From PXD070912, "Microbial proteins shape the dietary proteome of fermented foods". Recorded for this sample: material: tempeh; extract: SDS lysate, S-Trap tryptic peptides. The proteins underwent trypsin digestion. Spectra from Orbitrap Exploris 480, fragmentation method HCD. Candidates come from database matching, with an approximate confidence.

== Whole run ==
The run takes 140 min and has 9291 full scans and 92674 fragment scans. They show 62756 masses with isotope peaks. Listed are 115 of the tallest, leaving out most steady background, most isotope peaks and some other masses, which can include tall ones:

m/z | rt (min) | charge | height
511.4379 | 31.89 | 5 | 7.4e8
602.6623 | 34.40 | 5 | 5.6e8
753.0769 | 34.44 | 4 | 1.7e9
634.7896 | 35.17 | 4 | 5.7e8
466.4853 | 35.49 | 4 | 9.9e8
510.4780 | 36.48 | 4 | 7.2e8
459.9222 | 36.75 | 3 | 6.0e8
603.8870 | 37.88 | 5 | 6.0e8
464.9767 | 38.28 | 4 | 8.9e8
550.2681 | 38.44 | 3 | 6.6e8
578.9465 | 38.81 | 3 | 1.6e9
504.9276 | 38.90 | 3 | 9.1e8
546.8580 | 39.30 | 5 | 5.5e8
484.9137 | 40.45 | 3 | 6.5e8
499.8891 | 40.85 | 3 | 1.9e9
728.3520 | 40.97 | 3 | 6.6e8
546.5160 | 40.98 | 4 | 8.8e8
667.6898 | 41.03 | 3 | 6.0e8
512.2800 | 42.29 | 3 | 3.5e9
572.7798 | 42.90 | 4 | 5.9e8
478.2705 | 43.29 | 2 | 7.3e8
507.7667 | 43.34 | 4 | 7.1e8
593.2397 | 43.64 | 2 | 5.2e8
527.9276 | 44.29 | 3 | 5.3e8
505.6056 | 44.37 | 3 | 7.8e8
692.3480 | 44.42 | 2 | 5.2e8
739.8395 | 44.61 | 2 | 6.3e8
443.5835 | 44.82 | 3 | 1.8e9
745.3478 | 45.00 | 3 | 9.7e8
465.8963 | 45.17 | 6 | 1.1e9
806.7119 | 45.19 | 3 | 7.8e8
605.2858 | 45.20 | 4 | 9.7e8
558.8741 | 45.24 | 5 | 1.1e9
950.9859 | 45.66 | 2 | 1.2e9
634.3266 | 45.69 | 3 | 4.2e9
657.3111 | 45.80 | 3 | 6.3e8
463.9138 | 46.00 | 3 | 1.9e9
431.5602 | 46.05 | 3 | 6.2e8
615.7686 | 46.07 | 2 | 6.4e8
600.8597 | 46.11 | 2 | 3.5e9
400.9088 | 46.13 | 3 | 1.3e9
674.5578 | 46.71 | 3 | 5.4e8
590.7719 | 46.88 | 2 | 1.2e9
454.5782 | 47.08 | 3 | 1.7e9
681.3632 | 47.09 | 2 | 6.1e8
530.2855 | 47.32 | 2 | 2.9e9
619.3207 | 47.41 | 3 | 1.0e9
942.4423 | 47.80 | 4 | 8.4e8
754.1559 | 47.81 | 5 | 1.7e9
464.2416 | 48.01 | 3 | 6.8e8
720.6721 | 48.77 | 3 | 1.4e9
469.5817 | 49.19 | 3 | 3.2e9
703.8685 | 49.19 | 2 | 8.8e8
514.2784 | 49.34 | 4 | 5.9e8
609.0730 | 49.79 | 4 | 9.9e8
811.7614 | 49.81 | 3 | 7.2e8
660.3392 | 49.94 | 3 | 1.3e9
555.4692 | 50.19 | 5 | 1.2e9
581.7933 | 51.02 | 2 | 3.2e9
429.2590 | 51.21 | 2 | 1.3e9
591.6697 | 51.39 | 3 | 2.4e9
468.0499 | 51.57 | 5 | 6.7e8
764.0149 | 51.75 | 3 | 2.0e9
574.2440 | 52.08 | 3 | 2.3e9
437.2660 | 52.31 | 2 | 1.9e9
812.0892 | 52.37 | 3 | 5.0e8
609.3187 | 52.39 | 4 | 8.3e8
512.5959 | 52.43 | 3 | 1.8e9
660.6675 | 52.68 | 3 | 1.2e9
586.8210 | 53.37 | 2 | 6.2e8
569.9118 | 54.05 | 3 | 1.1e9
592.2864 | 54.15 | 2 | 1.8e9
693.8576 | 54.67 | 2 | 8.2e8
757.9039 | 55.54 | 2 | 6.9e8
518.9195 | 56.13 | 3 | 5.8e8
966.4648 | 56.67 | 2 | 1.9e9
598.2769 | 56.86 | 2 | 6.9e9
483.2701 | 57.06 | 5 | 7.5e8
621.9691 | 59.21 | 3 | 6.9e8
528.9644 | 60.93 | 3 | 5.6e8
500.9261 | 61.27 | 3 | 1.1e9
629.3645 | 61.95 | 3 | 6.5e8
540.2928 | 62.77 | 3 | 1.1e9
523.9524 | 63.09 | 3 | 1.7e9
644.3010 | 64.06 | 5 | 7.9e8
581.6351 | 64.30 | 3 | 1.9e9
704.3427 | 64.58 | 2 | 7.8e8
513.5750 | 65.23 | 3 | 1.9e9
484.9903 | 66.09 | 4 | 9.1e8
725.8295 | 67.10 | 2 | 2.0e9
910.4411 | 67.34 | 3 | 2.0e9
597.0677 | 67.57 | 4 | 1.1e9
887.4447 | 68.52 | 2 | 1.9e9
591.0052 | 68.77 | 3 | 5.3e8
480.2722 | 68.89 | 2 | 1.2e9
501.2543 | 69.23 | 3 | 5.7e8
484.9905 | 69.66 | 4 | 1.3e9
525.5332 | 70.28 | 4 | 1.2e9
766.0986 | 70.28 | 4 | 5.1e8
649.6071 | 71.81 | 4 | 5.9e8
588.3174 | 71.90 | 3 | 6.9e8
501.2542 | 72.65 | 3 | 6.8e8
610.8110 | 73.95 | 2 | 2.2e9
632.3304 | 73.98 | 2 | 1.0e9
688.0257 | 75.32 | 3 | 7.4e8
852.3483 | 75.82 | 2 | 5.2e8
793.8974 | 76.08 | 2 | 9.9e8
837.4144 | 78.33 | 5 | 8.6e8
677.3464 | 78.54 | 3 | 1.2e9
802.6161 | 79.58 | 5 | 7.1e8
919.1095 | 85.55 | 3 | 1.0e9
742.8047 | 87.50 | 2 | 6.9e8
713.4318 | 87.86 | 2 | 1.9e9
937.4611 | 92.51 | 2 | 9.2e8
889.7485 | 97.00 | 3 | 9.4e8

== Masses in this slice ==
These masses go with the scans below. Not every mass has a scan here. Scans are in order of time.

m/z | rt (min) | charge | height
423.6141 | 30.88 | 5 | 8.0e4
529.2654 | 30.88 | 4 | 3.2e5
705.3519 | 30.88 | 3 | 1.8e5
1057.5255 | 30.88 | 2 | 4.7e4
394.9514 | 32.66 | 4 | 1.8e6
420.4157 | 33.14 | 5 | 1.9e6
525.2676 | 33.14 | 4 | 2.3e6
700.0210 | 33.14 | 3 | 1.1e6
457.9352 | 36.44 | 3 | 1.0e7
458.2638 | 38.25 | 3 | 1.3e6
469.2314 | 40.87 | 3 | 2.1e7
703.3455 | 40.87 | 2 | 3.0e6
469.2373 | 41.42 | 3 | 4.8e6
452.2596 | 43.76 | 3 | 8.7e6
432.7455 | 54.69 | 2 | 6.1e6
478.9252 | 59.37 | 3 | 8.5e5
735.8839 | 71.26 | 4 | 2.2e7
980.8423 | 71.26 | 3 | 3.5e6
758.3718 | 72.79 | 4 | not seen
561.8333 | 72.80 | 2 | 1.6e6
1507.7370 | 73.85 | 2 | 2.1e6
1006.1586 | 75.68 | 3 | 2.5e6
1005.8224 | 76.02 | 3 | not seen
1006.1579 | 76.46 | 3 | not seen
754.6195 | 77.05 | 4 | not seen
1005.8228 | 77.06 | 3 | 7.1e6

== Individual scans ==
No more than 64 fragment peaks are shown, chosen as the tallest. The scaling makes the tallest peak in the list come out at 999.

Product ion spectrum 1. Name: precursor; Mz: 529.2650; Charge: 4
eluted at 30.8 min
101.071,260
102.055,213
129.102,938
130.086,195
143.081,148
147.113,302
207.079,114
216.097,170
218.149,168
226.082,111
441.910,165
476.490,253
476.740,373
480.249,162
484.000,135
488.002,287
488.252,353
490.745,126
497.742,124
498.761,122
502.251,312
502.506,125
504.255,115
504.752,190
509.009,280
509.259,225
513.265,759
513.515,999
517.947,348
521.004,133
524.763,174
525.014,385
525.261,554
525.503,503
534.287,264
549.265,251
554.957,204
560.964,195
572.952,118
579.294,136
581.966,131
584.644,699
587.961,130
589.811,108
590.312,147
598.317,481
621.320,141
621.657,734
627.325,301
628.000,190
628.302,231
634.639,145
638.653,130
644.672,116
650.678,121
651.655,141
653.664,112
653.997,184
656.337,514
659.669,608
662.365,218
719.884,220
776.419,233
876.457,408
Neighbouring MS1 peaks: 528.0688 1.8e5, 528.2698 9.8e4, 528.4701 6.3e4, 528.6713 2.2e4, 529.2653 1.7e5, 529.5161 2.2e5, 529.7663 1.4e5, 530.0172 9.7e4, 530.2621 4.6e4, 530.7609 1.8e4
Fragment assignments: y1 at 147.11; y2 at 218.15; y9²⁺ at 498.76; y10²⁺ at 534.29; y11²⁺ at 598.32; y12²⁺ at 662.37; y12³⁺ at 441.91; y13²⁺ at 719.88; y13³⁺ at 480.25; y14²⁺ at 776.42; y14³⁺ at 517.95; y15³⁺ at 560.96; y16²⁺ at 876.46; y16³⁺ at 584.64; y17³⁺ at 627.33; y18³⁺ at 656.34; y1-H2O at 129.10; y1-NH3 at 130.09; y11-NH3²⁺ at 589.81; a2 at 207.08; prec-CH4SO⁴⁺ at 513.27; prec-H2O⁴⁺ at 524.76; prec-NH3⁴⁺ at 525.01; imm(Q) at 101.07; imm(E) at 102.06; prec-CH4SO⁴⁺ M+1 at 513.52; prec-NH3⁴⁺ M+1 at 525.26; y11-NH3²⁺ M+1 at 590.31
Matches: {"M[Oxidation]SQAELDKQAARQHNTAAK": "firm, 99%"}

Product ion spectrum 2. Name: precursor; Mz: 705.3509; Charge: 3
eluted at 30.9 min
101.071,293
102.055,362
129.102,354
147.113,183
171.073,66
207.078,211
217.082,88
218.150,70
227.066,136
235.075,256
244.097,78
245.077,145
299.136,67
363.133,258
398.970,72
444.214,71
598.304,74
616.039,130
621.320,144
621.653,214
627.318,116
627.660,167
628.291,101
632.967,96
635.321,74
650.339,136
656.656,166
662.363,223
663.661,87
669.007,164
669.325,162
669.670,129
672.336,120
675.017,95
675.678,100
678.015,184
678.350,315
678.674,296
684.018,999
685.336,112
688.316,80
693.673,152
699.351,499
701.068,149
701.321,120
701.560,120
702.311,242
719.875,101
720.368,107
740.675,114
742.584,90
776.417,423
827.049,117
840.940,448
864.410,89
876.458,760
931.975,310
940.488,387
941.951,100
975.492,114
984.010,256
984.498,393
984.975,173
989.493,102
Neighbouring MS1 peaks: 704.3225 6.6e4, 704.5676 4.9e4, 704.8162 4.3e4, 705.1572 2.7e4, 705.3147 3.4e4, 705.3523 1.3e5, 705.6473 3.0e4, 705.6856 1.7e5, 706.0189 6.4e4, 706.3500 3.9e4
The same neutral mass as scan 1, in a different charge state and at about the same time. Recurring here: that scan's y1, y2, y12²⁺, y13²⁺, y14²⁺ and y16²⁺.
Fragment assignments: y1 at 147.11; y2 at 218.15; y12²⁺ at 662.36; y13²⁺ at 719.88; y14²⁺ at 776.42; y15²⁺ at 840.94; y16²⁺ at 876.46; y17²⁺ at 940.49; y18²⁺ at 984.01; b2 at 235.08; b3 at 363.13; y1-H2O at 129.10; y17-NH3²⁺ at 931.98; y18-NH3²⁺ at 975.49; b3-CH4SO at 299.14; a2 at 207.08; prec-CH4SO³⁺ at 684.02; prec-H2O³⁺ at 699.35; imm(Q) at 101.07; imm(E) at 102.06
Matches: {"M[Oxidation]SQAELDKQAARQHNTAAK": "firm, 99%"}

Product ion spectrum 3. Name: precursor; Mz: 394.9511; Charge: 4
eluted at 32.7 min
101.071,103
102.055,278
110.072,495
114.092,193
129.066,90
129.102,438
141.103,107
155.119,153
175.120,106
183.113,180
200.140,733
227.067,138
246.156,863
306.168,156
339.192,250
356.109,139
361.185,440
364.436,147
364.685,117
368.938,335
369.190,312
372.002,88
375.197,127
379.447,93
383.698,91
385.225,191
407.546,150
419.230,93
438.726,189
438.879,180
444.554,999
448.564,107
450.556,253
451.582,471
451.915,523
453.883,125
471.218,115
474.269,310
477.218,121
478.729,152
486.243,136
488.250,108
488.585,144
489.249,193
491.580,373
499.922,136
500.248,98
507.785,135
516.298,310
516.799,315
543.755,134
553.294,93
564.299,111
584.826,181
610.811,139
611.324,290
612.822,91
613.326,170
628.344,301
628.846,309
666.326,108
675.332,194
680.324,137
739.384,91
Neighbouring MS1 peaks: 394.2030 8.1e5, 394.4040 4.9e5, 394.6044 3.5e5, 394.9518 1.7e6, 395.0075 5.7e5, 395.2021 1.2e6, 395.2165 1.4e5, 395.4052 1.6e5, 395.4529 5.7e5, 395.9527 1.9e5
Fragment assignments: y1 at 175.12; y2 at 246.16; y3 at 361.19; y4 at 474.27; y5 at 611.32; y5²⁺ at 306.17; y6 at 739.38; y7²⁺ at 438.73; y8²⁺ at 489.25; y9²⁺ at 553.29; y10²⁺ at 610.81; y10³⁺ at 407.55; y11²⁺ at 675.33; y11³⁺ at 450.56; y12³⁺ at 488.25; b11²⁺ at 666.33; b11³⁺ at 444.55; b9-NH3²⁺ at 543.76; a2 at 200.14; imm(Q) at 101.07; imm(E) at 102.06; imm(H) at 110.07; y12³⁺ M+1 at 488.59
Matches: {"NIEDKTHQHIDAR": "firm, 99%"}

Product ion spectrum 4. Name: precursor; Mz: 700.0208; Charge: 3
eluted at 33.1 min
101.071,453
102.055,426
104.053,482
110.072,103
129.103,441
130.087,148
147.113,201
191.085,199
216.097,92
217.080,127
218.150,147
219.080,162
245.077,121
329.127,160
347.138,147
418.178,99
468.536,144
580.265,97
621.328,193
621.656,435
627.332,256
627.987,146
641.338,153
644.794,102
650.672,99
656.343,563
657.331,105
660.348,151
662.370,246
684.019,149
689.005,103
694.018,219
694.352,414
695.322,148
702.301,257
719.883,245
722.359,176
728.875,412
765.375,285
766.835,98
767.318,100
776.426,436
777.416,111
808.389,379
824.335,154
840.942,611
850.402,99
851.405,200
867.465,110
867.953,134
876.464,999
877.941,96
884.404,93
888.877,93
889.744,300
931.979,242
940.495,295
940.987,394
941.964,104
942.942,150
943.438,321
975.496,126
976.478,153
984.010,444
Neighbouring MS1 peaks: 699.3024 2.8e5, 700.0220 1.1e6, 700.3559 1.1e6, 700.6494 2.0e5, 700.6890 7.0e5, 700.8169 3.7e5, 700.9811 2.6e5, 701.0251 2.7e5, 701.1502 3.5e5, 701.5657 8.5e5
Relative to scan 2, the neutral mass is about 15.99 Da lighter. Recurring here: that scan's y2, y12²⁺, y13²⁺, y14²⁺, y15²⁺, y16²⁺, y17²⁺ and y18²⁺. Shifted by that mass: scan 2's b2 to 219.08, b3 to 347.14.
Fragment assignments: y1 at 147.11; y2 at 218.15; y6 at 641.34; y12²⁺ at 662.37; y13²⁺ at 719.88; y14²⁺ at 776.43; y15²⁺ at 840.94; y16²⁺ at 876.46; y17²⁺ at 940.50; y17³⁺ at 627.33; y18²⁺ at 984.01; y18³⁺ at 656.34; b2 at 219.08; b3 at 347.14; b4 at 418.18; b18²⁺ at 976.48; y1-H2O at 129.10; y1-NH3 at 130.09; y16-H2O²⁺ at 867.47; y16-NH3²⁺ at 867.95; y17-NH3²⁺ at 931.98; y18-NH3²⁺ at 975.50; b3-H2O at 329.13; a2 at 191.09; prec-H2O³⁺ at 694.02; prec-NH3³⁺ at 694.35; internal-SQ at 216.10; imm(Q) at 101.07; imm(E) at 102.06; imm(M) at 104.05; imm(H) at 110.07
Matches: {"MSQAELDKQAARQHNTAAK": "firm, 99%"}

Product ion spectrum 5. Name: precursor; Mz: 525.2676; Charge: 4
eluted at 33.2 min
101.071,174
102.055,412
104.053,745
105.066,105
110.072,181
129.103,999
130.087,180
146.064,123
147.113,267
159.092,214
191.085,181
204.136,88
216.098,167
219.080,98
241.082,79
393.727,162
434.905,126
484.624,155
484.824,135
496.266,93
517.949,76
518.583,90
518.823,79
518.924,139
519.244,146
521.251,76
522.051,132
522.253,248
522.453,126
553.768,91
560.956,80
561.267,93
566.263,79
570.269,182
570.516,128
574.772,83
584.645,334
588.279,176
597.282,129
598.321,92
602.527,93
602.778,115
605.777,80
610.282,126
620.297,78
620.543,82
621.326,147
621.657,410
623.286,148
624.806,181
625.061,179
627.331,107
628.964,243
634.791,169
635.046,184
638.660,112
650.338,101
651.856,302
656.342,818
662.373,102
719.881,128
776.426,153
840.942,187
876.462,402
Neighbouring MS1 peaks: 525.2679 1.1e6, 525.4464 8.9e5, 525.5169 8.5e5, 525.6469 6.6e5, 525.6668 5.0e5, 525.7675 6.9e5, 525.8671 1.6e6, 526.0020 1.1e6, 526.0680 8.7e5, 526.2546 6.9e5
The same neutral mass as scan 4, in a different charge state and at about the same time. Recurring here: that scan's y1, y12²⁺, y13²⁺, y14²⁺, y15²⁺, y16²⁺, y17³⁺ and y18³⁺.
Fragment assignments: y1 at 147.11; y11²⁺ at 598.32; y12²⁺ at 662.37; y13²⁺ at 719.88; y14²⁺ at 776.43; y14³⁺ at 517.95; y15²⁺ at 840.94; y15³⁺ at 560.96; y16²⁺ at 876.46; y16³⁺ at 584.65; y17³⁺ at 627.33; y18³⁺ at 656.34; b2 at 219.08; b15³⁺ at 570.27; y1-H2O at 129.10; y1-NH3 at 130.09; a2 at 191.09; imm(Q) at 101.07; imm(E) at 102.06; imm(M) at 104.05; imm(H) at 110.07
Matches: {"MSQAELDKQAARQHNTAAK": "firm, 99%"}

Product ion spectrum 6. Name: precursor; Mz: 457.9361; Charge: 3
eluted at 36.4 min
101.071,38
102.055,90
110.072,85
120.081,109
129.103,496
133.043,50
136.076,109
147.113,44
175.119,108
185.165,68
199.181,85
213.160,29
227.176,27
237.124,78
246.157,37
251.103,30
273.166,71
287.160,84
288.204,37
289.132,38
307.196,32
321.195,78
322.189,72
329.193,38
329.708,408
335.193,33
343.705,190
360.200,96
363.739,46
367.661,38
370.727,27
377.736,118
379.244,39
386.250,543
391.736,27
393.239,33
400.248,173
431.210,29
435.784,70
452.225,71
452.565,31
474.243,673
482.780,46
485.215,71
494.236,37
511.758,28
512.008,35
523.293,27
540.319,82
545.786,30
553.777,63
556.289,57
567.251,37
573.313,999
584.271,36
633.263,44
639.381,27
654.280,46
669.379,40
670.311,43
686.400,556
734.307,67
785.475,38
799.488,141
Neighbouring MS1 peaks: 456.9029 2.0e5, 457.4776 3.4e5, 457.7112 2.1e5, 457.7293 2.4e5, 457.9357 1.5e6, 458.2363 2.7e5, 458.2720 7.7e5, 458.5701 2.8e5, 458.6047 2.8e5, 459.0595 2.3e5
Fragment assignments: y1 at 175.12; y2 at 246.16; y3 at 360.20; b2 at 289.13; b4 at 474.24; b5 at 573.31; b5²⁺ at 287.16; b6 at 686.40; b6²⁺ at 343.71; b7 at 799.49; b7²⁺ at 400.25; b5-NH3 at 556.29; b6-NH3 at 669.38; b6-NH3²⁺ at 335.19; b7-NH3²⁺ at 391.74; a1 at 133.04; internal-VL-CO at 185.17; internal-LI-CO at 199.18; internal-VL at 213.16; internal-LI at 227.18
Matches: {"C[Carbamidomethyl]KKGVLIVNNAR": "firm, 98%"}

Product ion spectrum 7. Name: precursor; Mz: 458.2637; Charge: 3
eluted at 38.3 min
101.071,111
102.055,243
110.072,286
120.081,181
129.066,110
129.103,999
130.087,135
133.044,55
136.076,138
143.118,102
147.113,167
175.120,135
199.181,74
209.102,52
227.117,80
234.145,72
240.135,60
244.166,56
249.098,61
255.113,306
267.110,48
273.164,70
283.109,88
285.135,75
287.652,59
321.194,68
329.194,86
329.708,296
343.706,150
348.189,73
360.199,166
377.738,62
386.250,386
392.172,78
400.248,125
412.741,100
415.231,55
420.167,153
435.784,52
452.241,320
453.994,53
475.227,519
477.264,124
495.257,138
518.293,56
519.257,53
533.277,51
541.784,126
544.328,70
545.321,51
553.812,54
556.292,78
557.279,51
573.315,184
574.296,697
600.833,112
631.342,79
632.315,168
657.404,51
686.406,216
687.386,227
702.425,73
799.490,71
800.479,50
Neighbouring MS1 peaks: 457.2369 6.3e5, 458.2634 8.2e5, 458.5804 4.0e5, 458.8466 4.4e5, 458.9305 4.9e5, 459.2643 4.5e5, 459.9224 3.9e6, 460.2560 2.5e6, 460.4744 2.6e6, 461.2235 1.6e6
Relative to scan 6, this peptide measures about 0.98 Da heavier. Recurring here: scan 6's b5, b6, b6²⁺, b7, b7²⁺, y1 and y3.
Fragment assignments: y1 at 175.12; y3 at 360.20; y4 at 475.23; y5 at 574.30; y5²⁺ at 287.65; y6 at 687.39; b5 at 573.32; b6 at 686.41; b6²⁺ at 343.71; b7 at 799.49; b7²⁺ at 400.25; b5-NH3 at 556.29; a1 at 133.04; a5 at 545.32
Matches: {"C[Carbamidomethyl]KKGVLIVN[Deamidated]NAR": "firm, 98%"}

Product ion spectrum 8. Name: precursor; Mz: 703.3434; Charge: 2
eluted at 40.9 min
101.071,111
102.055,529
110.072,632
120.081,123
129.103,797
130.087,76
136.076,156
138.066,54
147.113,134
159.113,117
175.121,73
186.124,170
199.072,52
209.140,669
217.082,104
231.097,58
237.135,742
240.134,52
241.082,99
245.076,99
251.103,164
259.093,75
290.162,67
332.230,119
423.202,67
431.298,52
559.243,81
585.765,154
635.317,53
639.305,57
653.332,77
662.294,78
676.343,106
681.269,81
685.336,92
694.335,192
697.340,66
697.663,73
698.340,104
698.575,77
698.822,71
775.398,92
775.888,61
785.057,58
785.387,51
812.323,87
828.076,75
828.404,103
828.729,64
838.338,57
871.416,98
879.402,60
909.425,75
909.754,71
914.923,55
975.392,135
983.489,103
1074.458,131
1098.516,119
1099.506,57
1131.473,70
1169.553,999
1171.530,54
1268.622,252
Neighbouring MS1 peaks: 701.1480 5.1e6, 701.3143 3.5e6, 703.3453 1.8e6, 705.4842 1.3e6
Fragment assignments: y1 at 147.11; y3 at 332.23; y4 at 431.30; y8 at 983.49; y9 at 1098.52; y10 at 1169.55; y11 at 1268.62; b2 at 237.14; b4 at 423.20; b7 at 812.32; b8 at 975.39; b9 at 1074.46; b10 at 1131.47; y1-H2O at 129.10; y1-NH3 at 130.09; b3-H2O at 290.16; a2 at 209.14; prec-H2O²⁺ at 694.34; internal-GK at 186.12; internal-EE-CO at 231.10; internal-EE-H2O at 241.08; internal-EE at 259.09; imm(E) at 102.06; imm(H) at 110.07; imm(Y) at 136.08
Matches: {"HVADMEEYVGKK": "firm, 99%"}

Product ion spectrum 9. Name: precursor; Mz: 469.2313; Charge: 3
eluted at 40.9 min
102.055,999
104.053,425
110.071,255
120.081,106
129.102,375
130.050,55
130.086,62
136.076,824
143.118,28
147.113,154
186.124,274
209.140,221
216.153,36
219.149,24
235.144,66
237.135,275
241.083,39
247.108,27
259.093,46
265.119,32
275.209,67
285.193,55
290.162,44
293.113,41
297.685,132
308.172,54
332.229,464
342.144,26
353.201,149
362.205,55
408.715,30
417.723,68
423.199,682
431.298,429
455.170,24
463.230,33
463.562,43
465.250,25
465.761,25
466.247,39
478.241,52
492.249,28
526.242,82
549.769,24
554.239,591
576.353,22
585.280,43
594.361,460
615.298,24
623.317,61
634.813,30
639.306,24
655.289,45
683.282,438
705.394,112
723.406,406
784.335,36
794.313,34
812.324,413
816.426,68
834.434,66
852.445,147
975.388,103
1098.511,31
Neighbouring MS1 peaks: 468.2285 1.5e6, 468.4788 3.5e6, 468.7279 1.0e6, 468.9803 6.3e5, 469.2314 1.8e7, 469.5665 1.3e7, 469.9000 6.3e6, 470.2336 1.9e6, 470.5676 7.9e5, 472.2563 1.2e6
Same neutral mass as scan 8, in a different charge state and at about the same time. The peaks in common include scan 8's b2, b4, b7, b8, y1, y3, y4 and y9.
Fragment assignments: y1 at 147.11; y2 at 275.21; y3 at 332.23; y4 at 431.30; y4²⁺ at 216.15; y5 at 594.36; y5²⁺ at 297.69; y6 at 723.41; y6²⁺ at 362.21; y7 at 852.45; y8²⁺ at 492.25; y9 at 1098.51; y10²⁺ at 585.28; y11²⁺ at 634.81; b2 at 237.14; b3 at 308.17; b4 at 423.20; b5 at 554.24; b6 at 683.28; b6²⁺ at 342.14; b7 at 812.32; b8 at 975.39; y1-H2O at 129.10; y1-NH3 at 130.09; y6-H2O at 705.39; y6-H2O²⁺ at 353.20; y7-H2O at 834.43; y7-H2O²⁺ at 417.72; b3-H2O at 290.16; b7-H2O at 794.31; a2 at 209.14; a5 at 526.24; a6 at 655.29; a7 at 784.34; prec-H2O³⁺ at 463.23; internal-GK at 186.12; internal-EE-H2O at 241.08; internal-EE at 259.09; internal-EY-CO at 265.12; internal-VGK at 285.19; internal-EY at 293.11; imm(E) at 102.06; imm(M) at 104.05; imm(H) at 110.07; imm(Y) at 136.08; prec-H2O³⁺ M+1 at 463.56
Matches: {"HVADMEEYVGKK": "firm, 99%"}

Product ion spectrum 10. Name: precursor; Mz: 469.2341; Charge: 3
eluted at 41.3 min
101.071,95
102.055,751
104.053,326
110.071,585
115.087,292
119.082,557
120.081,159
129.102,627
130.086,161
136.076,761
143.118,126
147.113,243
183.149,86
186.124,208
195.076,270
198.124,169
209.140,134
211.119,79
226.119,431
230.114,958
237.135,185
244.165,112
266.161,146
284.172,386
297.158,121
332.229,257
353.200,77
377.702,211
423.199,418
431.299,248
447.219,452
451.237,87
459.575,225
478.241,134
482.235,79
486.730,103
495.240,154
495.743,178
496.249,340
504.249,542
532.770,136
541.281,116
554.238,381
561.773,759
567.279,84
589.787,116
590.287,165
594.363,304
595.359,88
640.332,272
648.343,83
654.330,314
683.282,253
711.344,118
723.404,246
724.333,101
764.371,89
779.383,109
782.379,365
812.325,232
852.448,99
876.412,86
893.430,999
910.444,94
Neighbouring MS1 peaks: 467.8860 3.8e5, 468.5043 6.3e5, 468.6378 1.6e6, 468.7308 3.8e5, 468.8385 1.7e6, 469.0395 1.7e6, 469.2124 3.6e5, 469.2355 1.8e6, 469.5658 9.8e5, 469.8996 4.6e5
The same neutral mass as scan 8, at another charge and at about the same time. The peaks in common include scan 8's b2, b4, b7, y1, y3 and y4.
Fragment assignments: y1 at 147.11; y3 at 332.23; y4 at 431.30; y5 at 594.36; y6 at 723.40; y7 at 852.45; b2 at 237.14; b4 at 423.20; b5 at 554.24; b6 at 683.28; b7 at 812.33; y1-H2O at 129.10; y1-NH3 at 130.09; y6-H2O²⁺ at 353.20; a2 at 209.14; imm(E) at 102.06; imm(M) at 104.05; imm(H) at 110.07; imm(Y) at 136.08
Matches: {"HVADMEEYVGKK": "firm, 99%"}
Probably mixed in: TQPGKEHVMNPLPQATNPDHK (5+, m/z 468.64): b2 at 230.11; y2 at 284.17; y4 at 496.25; y6 at 711.34; y7 at 782.38; y8 at 910.44

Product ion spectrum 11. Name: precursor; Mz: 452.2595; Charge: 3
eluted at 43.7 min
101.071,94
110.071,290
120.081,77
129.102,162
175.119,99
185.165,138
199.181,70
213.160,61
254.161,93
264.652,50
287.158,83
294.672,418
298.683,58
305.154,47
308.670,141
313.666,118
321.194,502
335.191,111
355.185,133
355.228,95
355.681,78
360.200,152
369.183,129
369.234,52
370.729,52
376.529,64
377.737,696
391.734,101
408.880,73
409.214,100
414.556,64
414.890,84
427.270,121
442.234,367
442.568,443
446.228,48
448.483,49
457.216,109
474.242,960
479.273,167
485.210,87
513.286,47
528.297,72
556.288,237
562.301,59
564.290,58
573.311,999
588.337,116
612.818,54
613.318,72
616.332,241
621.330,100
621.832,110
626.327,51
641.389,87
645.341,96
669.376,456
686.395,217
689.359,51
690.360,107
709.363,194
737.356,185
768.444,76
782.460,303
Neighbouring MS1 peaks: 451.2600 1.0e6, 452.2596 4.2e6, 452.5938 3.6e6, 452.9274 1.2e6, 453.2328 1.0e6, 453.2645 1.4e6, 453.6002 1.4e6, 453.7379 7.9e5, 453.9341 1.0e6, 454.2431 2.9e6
Relative to scan 6, this peptide measures about 17.03 Da lighter. Shared peaks include that scan's y1 and y3. Shifted by that mass, divided by the ion's charge: scan 6's b5 to 556.29, b6 to 669.38, b6²⁺ to 335.19, b7 to 782.46, b7²⁺ to 391.73.
Fragment assignments: y1 at 175.12; y3 at 360.20; y4 at 474.24; y5 at 573.31; y5²⁺ at 287.16; y6 at 686.40; b5 at 556.29; b6 at 669.38; b6²⁺ at 335.19; b7 at 782.46; b7²⁺ at 391.73; a5 at 528.30
Matches: {"C[Pyro-carbamidomethyl]KKGVLIVNNAR": "tentative, 60%"}

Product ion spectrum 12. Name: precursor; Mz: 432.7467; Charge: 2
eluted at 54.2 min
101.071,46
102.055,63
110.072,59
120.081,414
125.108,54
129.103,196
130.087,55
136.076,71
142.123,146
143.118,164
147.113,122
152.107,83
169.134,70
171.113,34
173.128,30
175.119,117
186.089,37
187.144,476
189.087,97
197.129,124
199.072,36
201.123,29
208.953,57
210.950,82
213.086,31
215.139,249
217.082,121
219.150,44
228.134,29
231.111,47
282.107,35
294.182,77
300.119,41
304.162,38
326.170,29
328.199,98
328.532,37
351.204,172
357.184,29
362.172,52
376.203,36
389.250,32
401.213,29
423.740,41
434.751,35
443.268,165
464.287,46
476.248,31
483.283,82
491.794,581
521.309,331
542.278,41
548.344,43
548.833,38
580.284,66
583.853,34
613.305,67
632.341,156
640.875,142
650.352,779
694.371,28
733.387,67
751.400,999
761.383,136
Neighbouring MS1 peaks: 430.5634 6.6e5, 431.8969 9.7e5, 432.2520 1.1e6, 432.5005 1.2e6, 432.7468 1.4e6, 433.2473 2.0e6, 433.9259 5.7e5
Fragment assignments: y1 at 147.11; y2 at 294.18; y3 at 351.20; y4 at 464.29; y5 at 521.31; y6 at 650.35; y7 at 751.40; y7²⁺ at 376.20; b2 at 215.14; y1-H2O at 129.10; y1-NH3 at 130.09; y6-H2O at 632.34; y7-H2O at 733.39; b2-H2O at 197.13; b3-H2O at 326.17; a2 at 187.14; prec-H2O²⁺ at 423.74; internal-GL-CO at 143.12; internal-GL at 171.11; internal-GLG at 228.13; imm(E) at 102.06; imm(F) at 120.08
Matches: {"LTEGLGFK": "firm, 99%"}

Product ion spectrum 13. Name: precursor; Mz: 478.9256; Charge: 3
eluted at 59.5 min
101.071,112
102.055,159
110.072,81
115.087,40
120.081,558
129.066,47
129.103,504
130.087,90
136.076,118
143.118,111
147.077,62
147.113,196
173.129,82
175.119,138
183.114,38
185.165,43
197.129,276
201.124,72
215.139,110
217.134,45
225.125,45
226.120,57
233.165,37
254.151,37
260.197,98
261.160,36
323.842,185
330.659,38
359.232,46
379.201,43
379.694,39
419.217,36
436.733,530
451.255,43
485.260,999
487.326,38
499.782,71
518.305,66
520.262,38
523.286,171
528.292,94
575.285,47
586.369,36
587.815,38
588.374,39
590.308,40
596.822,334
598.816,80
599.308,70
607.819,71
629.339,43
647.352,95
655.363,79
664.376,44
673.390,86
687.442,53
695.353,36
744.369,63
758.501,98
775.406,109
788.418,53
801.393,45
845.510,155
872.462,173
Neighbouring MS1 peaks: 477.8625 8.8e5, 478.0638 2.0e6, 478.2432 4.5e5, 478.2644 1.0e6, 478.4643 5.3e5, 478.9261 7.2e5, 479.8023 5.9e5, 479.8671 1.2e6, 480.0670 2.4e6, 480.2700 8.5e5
Fragment assignments: y1 at 147.11; y2 at 260.20; y4 at 487.33; y6 at 673.39; y7 at 788.42; y9²⁺ at 523.29; y10²⁺ at 596.82; b5 at 647.35; y1-H2O at 129.10; y1-NH3 at 130.09; y10-H2O²⁺ at 587.82; b2-H2O at 225.13; b4-H2O at 528.29; b5-H2O at 629.34; b6-H2O at 744.37; b7-H2O at 801.39; a1 at 102.06; a2 at 215.14; imm(Q) at 101.07; imm(F) at 120.08
Matches: {"ELFRTDGEQVLK": "good, 85%", "EIFRTDGEQVLK": "speculative, 15%"}

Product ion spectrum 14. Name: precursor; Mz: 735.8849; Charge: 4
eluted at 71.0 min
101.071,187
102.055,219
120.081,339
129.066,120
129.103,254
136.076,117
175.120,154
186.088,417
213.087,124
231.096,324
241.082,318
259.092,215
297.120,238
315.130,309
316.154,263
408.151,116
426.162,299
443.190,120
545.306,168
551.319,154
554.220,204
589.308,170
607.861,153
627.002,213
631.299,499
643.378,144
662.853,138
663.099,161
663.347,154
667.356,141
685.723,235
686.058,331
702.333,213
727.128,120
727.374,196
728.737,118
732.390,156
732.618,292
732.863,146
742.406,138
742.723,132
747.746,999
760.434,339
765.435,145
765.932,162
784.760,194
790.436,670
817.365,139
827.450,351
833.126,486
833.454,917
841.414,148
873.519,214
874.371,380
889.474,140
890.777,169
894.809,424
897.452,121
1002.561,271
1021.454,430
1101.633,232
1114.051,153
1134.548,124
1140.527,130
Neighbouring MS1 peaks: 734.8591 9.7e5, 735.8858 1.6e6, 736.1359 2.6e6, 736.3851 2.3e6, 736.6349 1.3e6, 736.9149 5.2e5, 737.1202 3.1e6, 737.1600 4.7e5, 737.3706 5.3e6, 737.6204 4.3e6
Fragment assignments: y1 at 175.12; y4 at 545.31; y6 at 760.43; y7 at 873.52; y8 at 1002.56; y9 at 1101.63; y9²⁺ at 551.32; y10²⁺ at 607.86; y13²⁺ at 765.44; y17³⁺ at 685.72; y18³⁺ at 728.74; y19³⁺ at 747.75; y20³⁺ at 790.44; y21³⁺ at 833.13; y23³⁺ at 894.81; b2 at 259.09; b20²⁺ at 1134.55; b2-H2O at 241.08; b4-H2O at 426.16; b5-H2O at 554.22; a1 at 102.06; a2 at 231.10; internal-GQ at 186.09; internal-EGQ-H2O at 297.12; internal-EGQ at 315.13; internal-EGQQ at 443.19; imm(Q) at 101.07; y17³⁺ M+1 at 686.06; y13²⁺ M+1 at 765.93; y21³⁺ M+1 at 833.45
Matches: {"EEGQQQGEQRLQESVIVEISKEQIR": "firm, 99%"}

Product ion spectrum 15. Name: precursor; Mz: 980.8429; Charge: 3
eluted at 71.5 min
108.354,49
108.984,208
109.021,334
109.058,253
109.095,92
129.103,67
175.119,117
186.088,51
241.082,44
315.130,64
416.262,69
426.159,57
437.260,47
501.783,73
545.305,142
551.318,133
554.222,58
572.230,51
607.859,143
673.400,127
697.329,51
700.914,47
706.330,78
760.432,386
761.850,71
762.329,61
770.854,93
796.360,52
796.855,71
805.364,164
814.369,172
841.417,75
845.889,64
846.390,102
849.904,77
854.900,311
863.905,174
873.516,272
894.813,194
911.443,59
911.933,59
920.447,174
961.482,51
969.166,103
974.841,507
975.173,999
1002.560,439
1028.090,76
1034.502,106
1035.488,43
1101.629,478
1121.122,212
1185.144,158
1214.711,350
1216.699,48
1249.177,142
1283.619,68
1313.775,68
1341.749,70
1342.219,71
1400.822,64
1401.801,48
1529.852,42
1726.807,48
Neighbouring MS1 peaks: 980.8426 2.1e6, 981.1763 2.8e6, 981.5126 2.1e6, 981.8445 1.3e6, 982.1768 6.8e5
Same neutral mass as scan 14, at another charge. Shared peaks include scan 14's y4, y6, y7, y8, y9, y9²⁺, y10²⁺ and y23³⁺.
Fragment assignments: y1 at 175.12; y3 at 416.26; y4 at 545.31; y5 at 673.40; y6 at 760.43; y7 at 873.52; y7²⁺ at 437.26; y8 at 1002.56; y8²⁺ at 501.78; y9 at 1101.63; y9²⁺ at 551.32; y10 at 1214.71; y10²⁺ at 607.86; y11 at 1313.78; y12 at 1400.82; y12²⁺ at 700.91; y13 at 1529.85; y17²⁺ at 1028.09; y19²⁺ at 1121.12; y20²⁺ at 1185.14; y21²⁺ at 1249.18; y23³⁺ at 894.81; b5 at 572.23; b12²⁺ at 706.33; b13²⁺ at 770.85; b14²⁺ at 814.37; b15 at 1726.81; b15²⁺ at 863.91; b16²⁺ at 920.45; b18²⁺ at 1034.50; b2-H2O at 241.08; b4-H2O at 426.16; b5-H2O at 554.22; b12-H2O²⁺ at 697.33; b13-H2O²⁺ at 761.85; b14-H2O²⁺ at 805.36; b15-H2O²⁺ at 854.90; b16-H2O²⁺ at 911.44; b16-NH3²⁺ at 911.93; prec-H2O³⁺ at 974.84; prec-NH3³⁺ at 975.17; internal-GQ at 186.09; internal-EGQ at 315.13
Matches: {"EEGQQQGEQRLQESVIVEISKEQIR": "firm, 99%"}

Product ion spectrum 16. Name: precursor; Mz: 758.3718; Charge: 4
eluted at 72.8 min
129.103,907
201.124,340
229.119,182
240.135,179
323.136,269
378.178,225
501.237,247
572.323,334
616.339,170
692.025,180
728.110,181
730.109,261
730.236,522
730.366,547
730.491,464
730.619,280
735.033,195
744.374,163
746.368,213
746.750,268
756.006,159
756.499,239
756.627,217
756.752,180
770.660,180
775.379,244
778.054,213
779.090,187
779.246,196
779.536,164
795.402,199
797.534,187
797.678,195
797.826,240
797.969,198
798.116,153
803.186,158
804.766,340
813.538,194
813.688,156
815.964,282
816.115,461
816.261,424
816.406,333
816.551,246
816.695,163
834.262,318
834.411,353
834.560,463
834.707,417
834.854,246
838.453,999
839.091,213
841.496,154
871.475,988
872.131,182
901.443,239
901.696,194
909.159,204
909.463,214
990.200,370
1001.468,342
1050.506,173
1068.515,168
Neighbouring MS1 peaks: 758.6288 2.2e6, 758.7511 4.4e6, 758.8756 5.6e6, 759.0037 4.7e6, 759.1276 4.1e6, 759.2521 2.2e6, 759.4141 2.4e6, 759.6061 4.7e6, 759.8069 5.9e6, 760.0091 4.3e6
Fragment assignments: nothing assigned
Matches: not identified

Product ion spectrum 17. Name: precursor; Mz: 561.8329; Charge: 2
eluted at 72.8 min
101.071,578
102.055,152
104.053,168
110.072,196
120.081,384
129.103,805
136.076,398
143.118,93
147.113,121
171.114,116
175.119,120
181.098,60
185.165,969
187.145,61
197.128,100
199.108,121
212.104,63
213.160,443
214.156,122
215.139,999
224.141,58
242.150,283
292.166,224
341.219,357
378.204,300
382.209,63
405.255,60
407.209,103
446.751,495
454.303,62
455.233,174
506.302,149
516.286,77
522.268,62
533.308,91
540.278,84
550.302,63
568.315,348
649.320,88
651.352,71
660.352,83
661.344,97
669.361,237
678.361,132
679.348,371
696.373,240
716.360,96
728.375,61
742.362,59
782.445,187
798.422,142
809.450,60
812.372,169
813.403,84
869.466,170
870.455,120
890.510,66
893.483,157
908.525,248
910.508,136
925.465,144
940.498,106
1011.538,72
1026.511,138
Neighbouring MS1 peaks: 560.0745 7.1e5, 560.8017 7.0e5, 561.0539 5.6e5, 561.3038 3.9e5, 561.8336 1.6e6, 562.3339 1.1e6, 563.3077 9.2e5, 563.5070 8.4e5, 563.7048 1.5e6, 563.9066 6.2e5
Fragment assignments: y2 at 215.14; y3 at 378.20; y4 at 506.30; y5 at 669.36; y6 at 782.45; y7 at 910.51; b2 at 213.16; b3 at 341.22; b4 at 454.30; b7 at 908.53; y2-H2O at 197.13; y7-NH3 at 893.48; b7-H2O at 890.51; a2 at 185.17; internal-YKY at 455.23; internal-QLYK at 533.31; internal-LYKY at 568.32; imm(Q) at 101.07; imm(Y) at 136.08
Matches: {"VLQLYKYPV": "firm, 99%"}

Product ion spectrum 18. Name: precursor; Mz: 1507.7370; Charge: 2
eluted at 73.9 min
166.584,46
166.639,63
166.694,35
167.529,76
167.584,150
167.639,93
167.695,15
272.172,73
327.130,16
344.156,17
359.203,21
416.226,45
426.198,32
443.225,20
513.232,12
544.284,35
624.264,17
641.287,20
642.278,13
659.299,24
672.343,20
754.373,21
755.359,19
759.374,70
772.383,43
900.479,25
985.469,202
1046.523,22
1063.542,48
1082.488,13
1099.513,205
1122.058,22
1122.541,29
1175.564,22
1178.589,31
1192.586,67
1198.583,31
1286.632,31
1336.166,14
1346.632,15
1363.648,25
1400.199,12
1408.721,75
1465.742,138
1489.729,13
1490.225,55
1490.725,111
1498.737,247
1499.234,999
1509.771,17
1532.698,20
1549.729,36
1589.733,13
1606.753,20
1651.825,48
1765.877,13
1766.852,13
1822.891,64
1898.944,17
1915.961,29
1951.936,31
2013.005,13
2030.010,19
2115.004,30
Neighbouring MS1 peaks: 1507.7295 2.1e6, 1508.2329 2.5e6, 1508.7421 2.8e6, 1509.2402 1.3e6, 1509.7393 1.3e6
Fragment assignments: y2 at 272.17; y3 at 359.20; y4 at 416.23; y5 at 544.28; y6 at 672.34; y7 at 759.37; y9 at 985.47; y10 at 1099.51; y11 at 1198.58; y13 at 1408.72; y14 at 1465.74; y15 at 1651.83; y16 at 1765.88; y17 at 1822.89; y18 at 1951.94; y19 at 2115.00; y20²⁺ at 1122.06; y21²⁺ at 1178.59; y23²⁺ at 1286.63; y24²⁺ at 1336.17; y25²⁺ at 1400.20; b3 at 344.16; b4 at 443.23; b6 at 659.30; b7 at 772.38; b8 at 900.48; b9 at 1063.54; b10 at 1192.59; b12 at 1363.65; b13 at 1549.73; b14 at 1606.75; b17 at 1915.96; b18 at 2030.01; y10-NH3 at 1082.49; b3-NH3 at 327.13; b4-NH3 at 426.20; b5-NH3 at 513.23; b6-H2O at 641.29; b6-NH3 at 642.28; b7-H2O at 754.37; b7-NH3 at 755.36; b9-NH3 at 1046.52; b10-NH3 at 1175.56; b12-NH3 at 1346.63; b13-NH3 at 1532.70; b14-NH3 at 1589.73; b17-NH3 at 1898.94; prec-H2O²⁺ at 1498.74; prec-NH3²⁺ at 1499.23
Matches: {"QSQVSELKYEGNWGPLVNPESQQGSPR": "firm, 99%"}

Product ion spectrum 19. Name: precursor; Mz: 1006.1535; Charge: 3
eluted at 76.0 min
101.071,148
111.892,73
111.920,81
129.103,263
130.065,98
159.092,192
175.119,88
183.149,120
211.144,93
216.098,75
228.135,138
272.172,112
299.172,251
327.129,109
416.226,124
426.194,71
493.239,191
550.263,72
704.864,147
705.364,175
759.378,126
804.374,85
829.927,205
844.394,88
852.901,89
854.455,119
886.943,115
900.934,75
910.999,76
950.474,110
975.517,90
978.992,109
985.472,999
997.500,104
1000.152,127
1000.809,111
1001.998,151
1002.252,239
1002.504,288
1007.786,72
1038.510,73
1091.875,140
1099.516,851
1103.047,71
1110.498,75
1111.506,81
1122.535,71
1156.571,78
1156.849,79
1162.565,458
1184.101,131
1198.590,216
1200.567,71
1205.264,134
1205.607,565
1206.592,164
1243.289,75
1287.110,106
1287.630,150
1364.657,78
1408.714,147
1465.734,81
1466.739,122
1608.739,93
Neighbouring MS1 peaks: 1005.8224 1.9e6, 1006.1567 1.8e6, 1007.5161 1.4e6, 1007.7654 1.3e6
Fragment assignments: y1 at 175.12; y2 at 272.17; y4 at 416.23; y7 at 759.38; y9 at 985.47; y9²⁺ at 493.24; y10 at 1099.52; y10²⁺ at 550.26; y11 at 1198.59; y13 at 1408.71; y13²⁺ at 704.86; y14 at 1465.73; y20²⁺ at 1122.54; y23²⁺ at 1287.11; b2 at 216.10; b12 at 1364.66; b14²⁺ at 804.37; b15²⁺ at 852.90; b3-NH3 at 327.13; b4-NH3 at 426.19; b15-NH3²⁺ at 844.39; b16-NH3²⁺ at 900.93; b17-NH3²⁺ at 950.47; a1 at 101.07; prec-NH3³⁺ at 1000.15; internal-PL-CO at 183.15; internal-PL at 211.14; internal-QV at 228.14; imm(W) at 159.09; y13²⁺ M+1 at 705.36; y14 M+1 at 1466.74
Matches: {"QSQVSELKYEGN[Deamidated]WGPLVNPESQQGSPR selected as M+1": "good, 90%"}

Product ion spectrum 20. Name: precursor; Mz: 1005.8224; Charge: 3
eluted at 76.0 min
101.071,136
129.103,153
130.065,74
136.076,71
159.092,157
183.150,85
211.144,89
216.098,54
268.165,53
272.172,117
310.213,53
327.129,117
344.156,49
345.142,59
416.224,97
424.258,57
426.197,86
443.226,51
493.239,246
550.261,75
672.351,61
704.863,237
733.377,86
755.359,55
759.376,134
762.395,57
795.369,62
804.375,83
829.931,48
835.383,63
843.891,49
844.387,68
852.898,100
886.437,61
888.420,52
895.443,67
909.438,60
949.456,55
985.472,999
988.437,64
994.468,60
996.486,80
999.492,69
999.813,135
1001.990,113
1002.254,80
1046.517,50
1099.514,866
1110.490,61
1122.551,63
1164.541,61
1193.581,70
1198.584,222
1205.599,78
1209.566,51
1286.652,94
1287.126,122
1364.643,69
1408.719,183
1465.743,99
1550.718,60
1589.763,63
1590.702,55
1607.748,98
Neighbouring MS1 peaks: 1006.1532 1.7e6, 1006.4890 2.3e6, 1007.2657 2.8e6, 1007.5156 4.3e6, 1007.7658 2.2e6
Compared with scan 18, this peptide measures about 0.99 Da heavier. Shared peaks include that scan's y4, y6, y7, y9, y10, y11, y13 and y14. Moved by the same mass, divided by the ion's charge: scan 18's b12 to 1364.64, b13 to 1550.72, b14 to 1607.75, y20²⁺ to 1122.55, y23²⁺ to 1287.13.
Fragment assignments: y2 at 272.17; y4 at 416.22; y6 at 672.35; y7 at 759.38; y8 at 888.42; y9 at 985.47; y9²⁺ at 493.24; y10 at 1099.51; y10²⁺ at 550.26; y11 at 1198.58; y13 at 1408.72; y13²⁺ at 704.86; y14 at 1465.74; y14²⁺ at 733.38; y20²⁺ at 1122.55; y23²⁺ at 1287.13; b2 at 216.10; b3 at 344.16; b4 at 443.23; b12 at 1364.64; b13 at 1550.72; b14 at 1607.75; b14²⁺ at 804.38; b15²⁺ at 852.90; b16²⁺ at 909.44; b3-NH3 at 327.13; b4-NH3 at 426.20; b7-NH3 at 755.36; b9-NH3 at 1046.52; b14-NH3 at 1590.70; b14-H2O²⁺ at 795.37; b15-H2O²⁺ at 843.89; b15-NH3²⁺ at 844.39; a1 at 101.07; prec-H2O³⁺ at 999.81; internal-PL-CO at 183.15; internal-PL at 211.14; internal-GPL at 268.17; internal-PLV at 310.21; internal-ESQ at 345.14; internal-PLVN at 424.26; imm(Y) at 136.08; imm(W) at 159.09
Matches: {"QSQVSELKYEGN[Deamidated]WGPLVNPESQQGSPR": "good, 95%"}

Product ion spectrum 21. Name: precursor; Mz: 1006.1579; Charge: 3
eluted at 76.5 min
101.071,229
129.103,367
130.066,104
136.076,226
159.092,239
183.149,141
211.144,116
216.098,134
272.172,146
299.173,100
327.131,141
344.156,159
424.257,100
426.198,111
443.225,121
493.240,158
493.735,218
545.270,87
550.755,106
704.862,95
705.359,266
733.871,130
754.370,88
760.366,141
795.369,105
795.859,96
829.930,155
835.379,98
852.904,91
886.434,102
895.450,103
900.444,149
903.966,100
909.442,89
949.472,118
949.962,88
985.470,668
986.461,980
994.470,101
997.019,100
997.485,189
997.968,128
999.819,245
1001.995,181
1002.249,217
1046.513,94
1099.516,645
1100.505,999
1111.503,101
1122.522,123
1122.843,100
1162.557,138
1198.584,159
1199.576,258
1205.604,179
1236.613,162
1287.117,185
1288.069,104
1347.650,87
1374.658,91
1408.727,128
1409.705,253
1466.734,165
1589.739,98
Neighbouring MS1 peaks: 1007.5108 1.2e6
Fragment assignments: y2 at 272.17; y5 at 545.27; y7 at 760.37; y9 at 986.46; y9²⁺ at 493.74; y10 at 1100.51; y10²⁺ at 550.76; y11 at 1199.58; y13 at 1409.71; y13²⁺ at 705.36; y14 at 1466.73; y14²⁺ at 733.87; y20²⁺ at 1122.52; y23²⁺ at 1287.12; b2 at 216.10; b3 at 344.16; b4 at 443.23; b3-NH3 at 327.13; b4-NH3 at 426.20; b7-H2O at 754.37; b9-NH3 at 1046.51; b14-NH3 at 1589.74; b14-NH3²⁺ at 795.37; b16-NH3²⁺ at 900.44; b17-H2O²⁺ at 949.47; b17-NH3²⁺ at 949.96; a1 at 101.07; prec-H2O³⁺ at 999.82; internal-PL-CO at 183.15; internal-PL at 211.14; internal-PLVN at 424.26; imm(Y) at 136.08; imm(W) at 159.09
Matches: {"QSQVSELKYEGNWGPLVNPESQQ[Deamidated]GSPR selected as M+1": "fair, 75%", "QSQVSELKYEGN[Deamidated]WGPLVNPESQQ[Deamidated]GSPR": "speculative, 10%"}

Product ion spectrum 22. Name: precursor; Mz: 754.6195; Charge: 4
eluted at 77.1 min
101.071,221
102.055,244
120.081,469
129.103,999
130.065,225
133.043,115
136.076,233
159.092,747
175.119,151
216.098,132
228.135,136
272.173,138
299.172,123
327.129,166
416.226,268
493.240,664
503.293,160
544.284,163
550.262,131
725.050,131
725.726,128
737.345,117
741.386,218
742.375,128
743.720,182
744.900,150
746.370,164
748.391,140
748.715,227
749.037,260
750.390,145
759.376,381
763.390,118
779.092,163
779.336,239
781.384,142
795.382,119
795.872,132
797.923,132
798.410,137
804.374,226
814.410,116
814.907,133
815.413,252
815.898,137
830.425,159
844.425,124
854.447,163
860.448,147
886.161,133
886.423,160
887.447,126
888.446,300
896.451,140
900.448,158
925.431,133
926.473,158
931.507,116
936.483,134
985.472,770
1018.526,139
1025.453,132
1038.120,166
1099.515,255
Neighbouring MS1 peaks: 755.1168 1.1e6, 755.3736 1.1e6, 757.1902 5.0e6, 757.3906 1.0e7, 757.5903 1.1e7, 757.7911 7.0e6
Fragment assignments: y1 at 175.12; y2 at 272.17; y4 at 416.23; y5 at 544.28; y7 at 759.38; y9 at 985.47; y9²⁺ at 493.24; y10 at 1099.52; y10²⁺ at 550.26; b2 at 216.10; b14²⁺ at 804.37; b3-NH3 at 327.13; a1 at 101.07; imm(E) at 102.06; imm(Y) at 136.08; imm(W) at 159.09
Matches: {"QSQVSELKYEGN[Deamidated]WGPLVNPESQQGSPR": "tentative, 45%", "QSQ[Deamidated]VSELKYEGNWGPLVNPESQQGSPR": "speculative, 15%", "Q[Deamidated]SQVSELKYEGNWGPLVNPESQQGSPR": "speculative, 10%", "QSQVSELKYEGNWGPLVNPESQQGSPR selected as M+1": "speculative, 10%"}

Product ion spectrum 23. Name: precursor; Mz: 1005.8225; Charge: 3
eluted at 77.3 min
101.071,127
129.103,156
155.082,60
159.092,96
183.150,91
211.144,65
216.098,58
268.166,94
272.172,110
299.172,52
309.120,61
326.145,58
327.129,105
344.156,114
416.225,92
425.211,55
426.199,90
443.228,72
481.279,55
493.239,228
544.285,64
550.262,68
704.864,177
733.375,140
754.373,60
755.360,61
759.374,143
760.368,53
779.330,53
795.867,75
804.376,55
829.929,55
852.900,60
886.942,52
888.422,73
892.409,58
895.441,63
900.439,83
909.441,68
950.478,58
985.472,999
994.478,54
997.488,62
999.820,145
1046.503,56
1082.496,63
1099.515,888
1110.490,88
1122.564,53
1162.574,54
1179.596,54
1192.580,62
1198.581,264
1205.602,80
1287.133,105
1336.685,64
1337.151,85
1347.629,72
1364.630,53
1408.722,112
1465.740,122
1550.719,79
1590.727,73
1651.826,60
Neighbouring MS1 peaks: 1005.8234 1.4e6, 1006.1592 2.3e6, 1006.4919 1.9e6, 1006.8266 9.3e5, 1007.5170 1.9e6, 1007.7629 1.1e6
The same precursor as scan 20. The peaks in common include scan 20's y10, y10²⁺, y11, y13, y13²⁺, y14, y14²⁺ and y23²⁺.
Fragment assignments: y2 at 272.17; y4 at 416.23; y5 at 544.29; y7 at 759.37; y8 at 888.42; y9 at 985.47; y9²⁺ at 493.24; y10 at 1099.52; y10²⁺ at 550.26; y11 at 1198.58; y13 at 1408.72; y13²⁺ at 704.86; y14 at 1465.74; y14²⁺ at 733.38; y15 at 1651.83; y23²⁺ at 1287.13; b2 at 216.10; b3 at 344.16; b4 at 443.23; b10 at 1192.58; b12 at 1364.63; b13 at 1550.72; b14²⁺ at 804.38; b15²⁺ at 852.90; b16²⁺ at 909.44; y10-NH3 at 1082.50; b3-H2O at 326.15; b3-NH3 at 327.13; b4-H2O at 425.21; b4-NH3 at 426.20; b7-H2O at 754.37; b7-NH3 at 755.36; b9-NH3 at 1046.50; b12-NH3 at 1347.63; b14-NH3 at 1590.73; b14-NH3²⁺ at 795.87; b16-H2O²⁺ at 900.44; a1 at 101.07; prec-H2O³⁺ at 999.82; internal-GP at 155.08; internal-PL-CO at 183.15; internal-PL at 211.14; internal-GPL at 268.17; imm(W) at 159.09
Matches: {"QSQVSELKYEGN[Deamidated]WGPLVNPESQQGSPR": "good, 95%"}

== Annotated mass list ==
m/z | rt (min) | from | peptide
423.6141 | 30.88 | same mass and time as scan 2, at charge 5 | M[Oxidation]SQAELDKQAARQHNTAAK
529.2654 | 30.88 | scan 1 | M[Oxidation]SQAELDKQAARQHNTAAK
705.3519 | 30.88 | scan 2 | M[Oxidation]SQAELDKQAARQHNTAAK
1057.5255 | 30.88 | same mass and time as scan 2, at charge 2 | M[Oxidation]SQAELDKQAARQHNTAAK
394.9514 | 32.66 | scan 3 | NIEDKTHQHIDAR
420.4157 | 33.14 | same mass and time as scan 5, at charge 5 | MSQAELDKQAARQHNTAAK
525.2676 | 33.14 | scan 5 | MSQAELDKQAARQHNTAAK
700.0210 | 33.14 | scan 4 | MSQAELDKQAARQHNTAAK
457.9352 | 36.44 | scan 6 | C[Carbamidomethyl]KKGVLIVNNAR
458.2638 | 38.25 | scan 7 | C[Carbamidomethyl]KKGVLIVN[Deamidated]NAR
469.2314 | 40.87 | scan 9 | HVADMEEYVGKK
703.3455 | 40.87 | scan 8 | HVADMEEYVGKK
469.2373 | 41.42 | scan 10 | HVADMEEYVGKK
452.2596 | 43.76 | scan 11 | C[Pyro-carbamidomethyl]KKGVLIVNNAR (uncertain)
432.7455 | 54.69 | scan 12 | LTEGLGFK
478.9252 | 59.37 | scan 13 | ELFRTDGEQVLK
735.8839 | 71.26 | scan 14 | EEGQQQGEQRLQESVIVEISKEQIR
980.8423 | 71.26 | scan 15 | EEGQQQGEQRLQESVIVEISKEQIR
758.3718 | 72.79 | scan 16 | unknown
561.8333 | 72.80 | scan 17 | VLQLYKYPV
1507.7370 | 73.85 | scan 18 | QSQVSELKYEGNWGPLVNPESQQGSPR
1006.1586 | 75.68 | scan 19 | QSQVSELKYEGN[Deamidated]WGPLVNPESQQGSPR selected as M+1
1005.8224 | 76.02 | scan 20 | QSQVSELKYEGN[Deamidated]WGPLVNPESQQGSPR
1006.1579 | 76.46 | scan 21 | QSQVSELKYEGNWGPLVNPESQQ[Deamidated]GSPR selected as M+1 (uncertain)
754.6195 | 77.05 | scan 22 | QSQVSELKYEGN[Deamidated]WGPLVNPESQQGSPR (only a guess)
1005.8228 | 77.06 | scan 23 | QSQVSELKYEGN[Deamidated]WGPLVNPESQQGSPR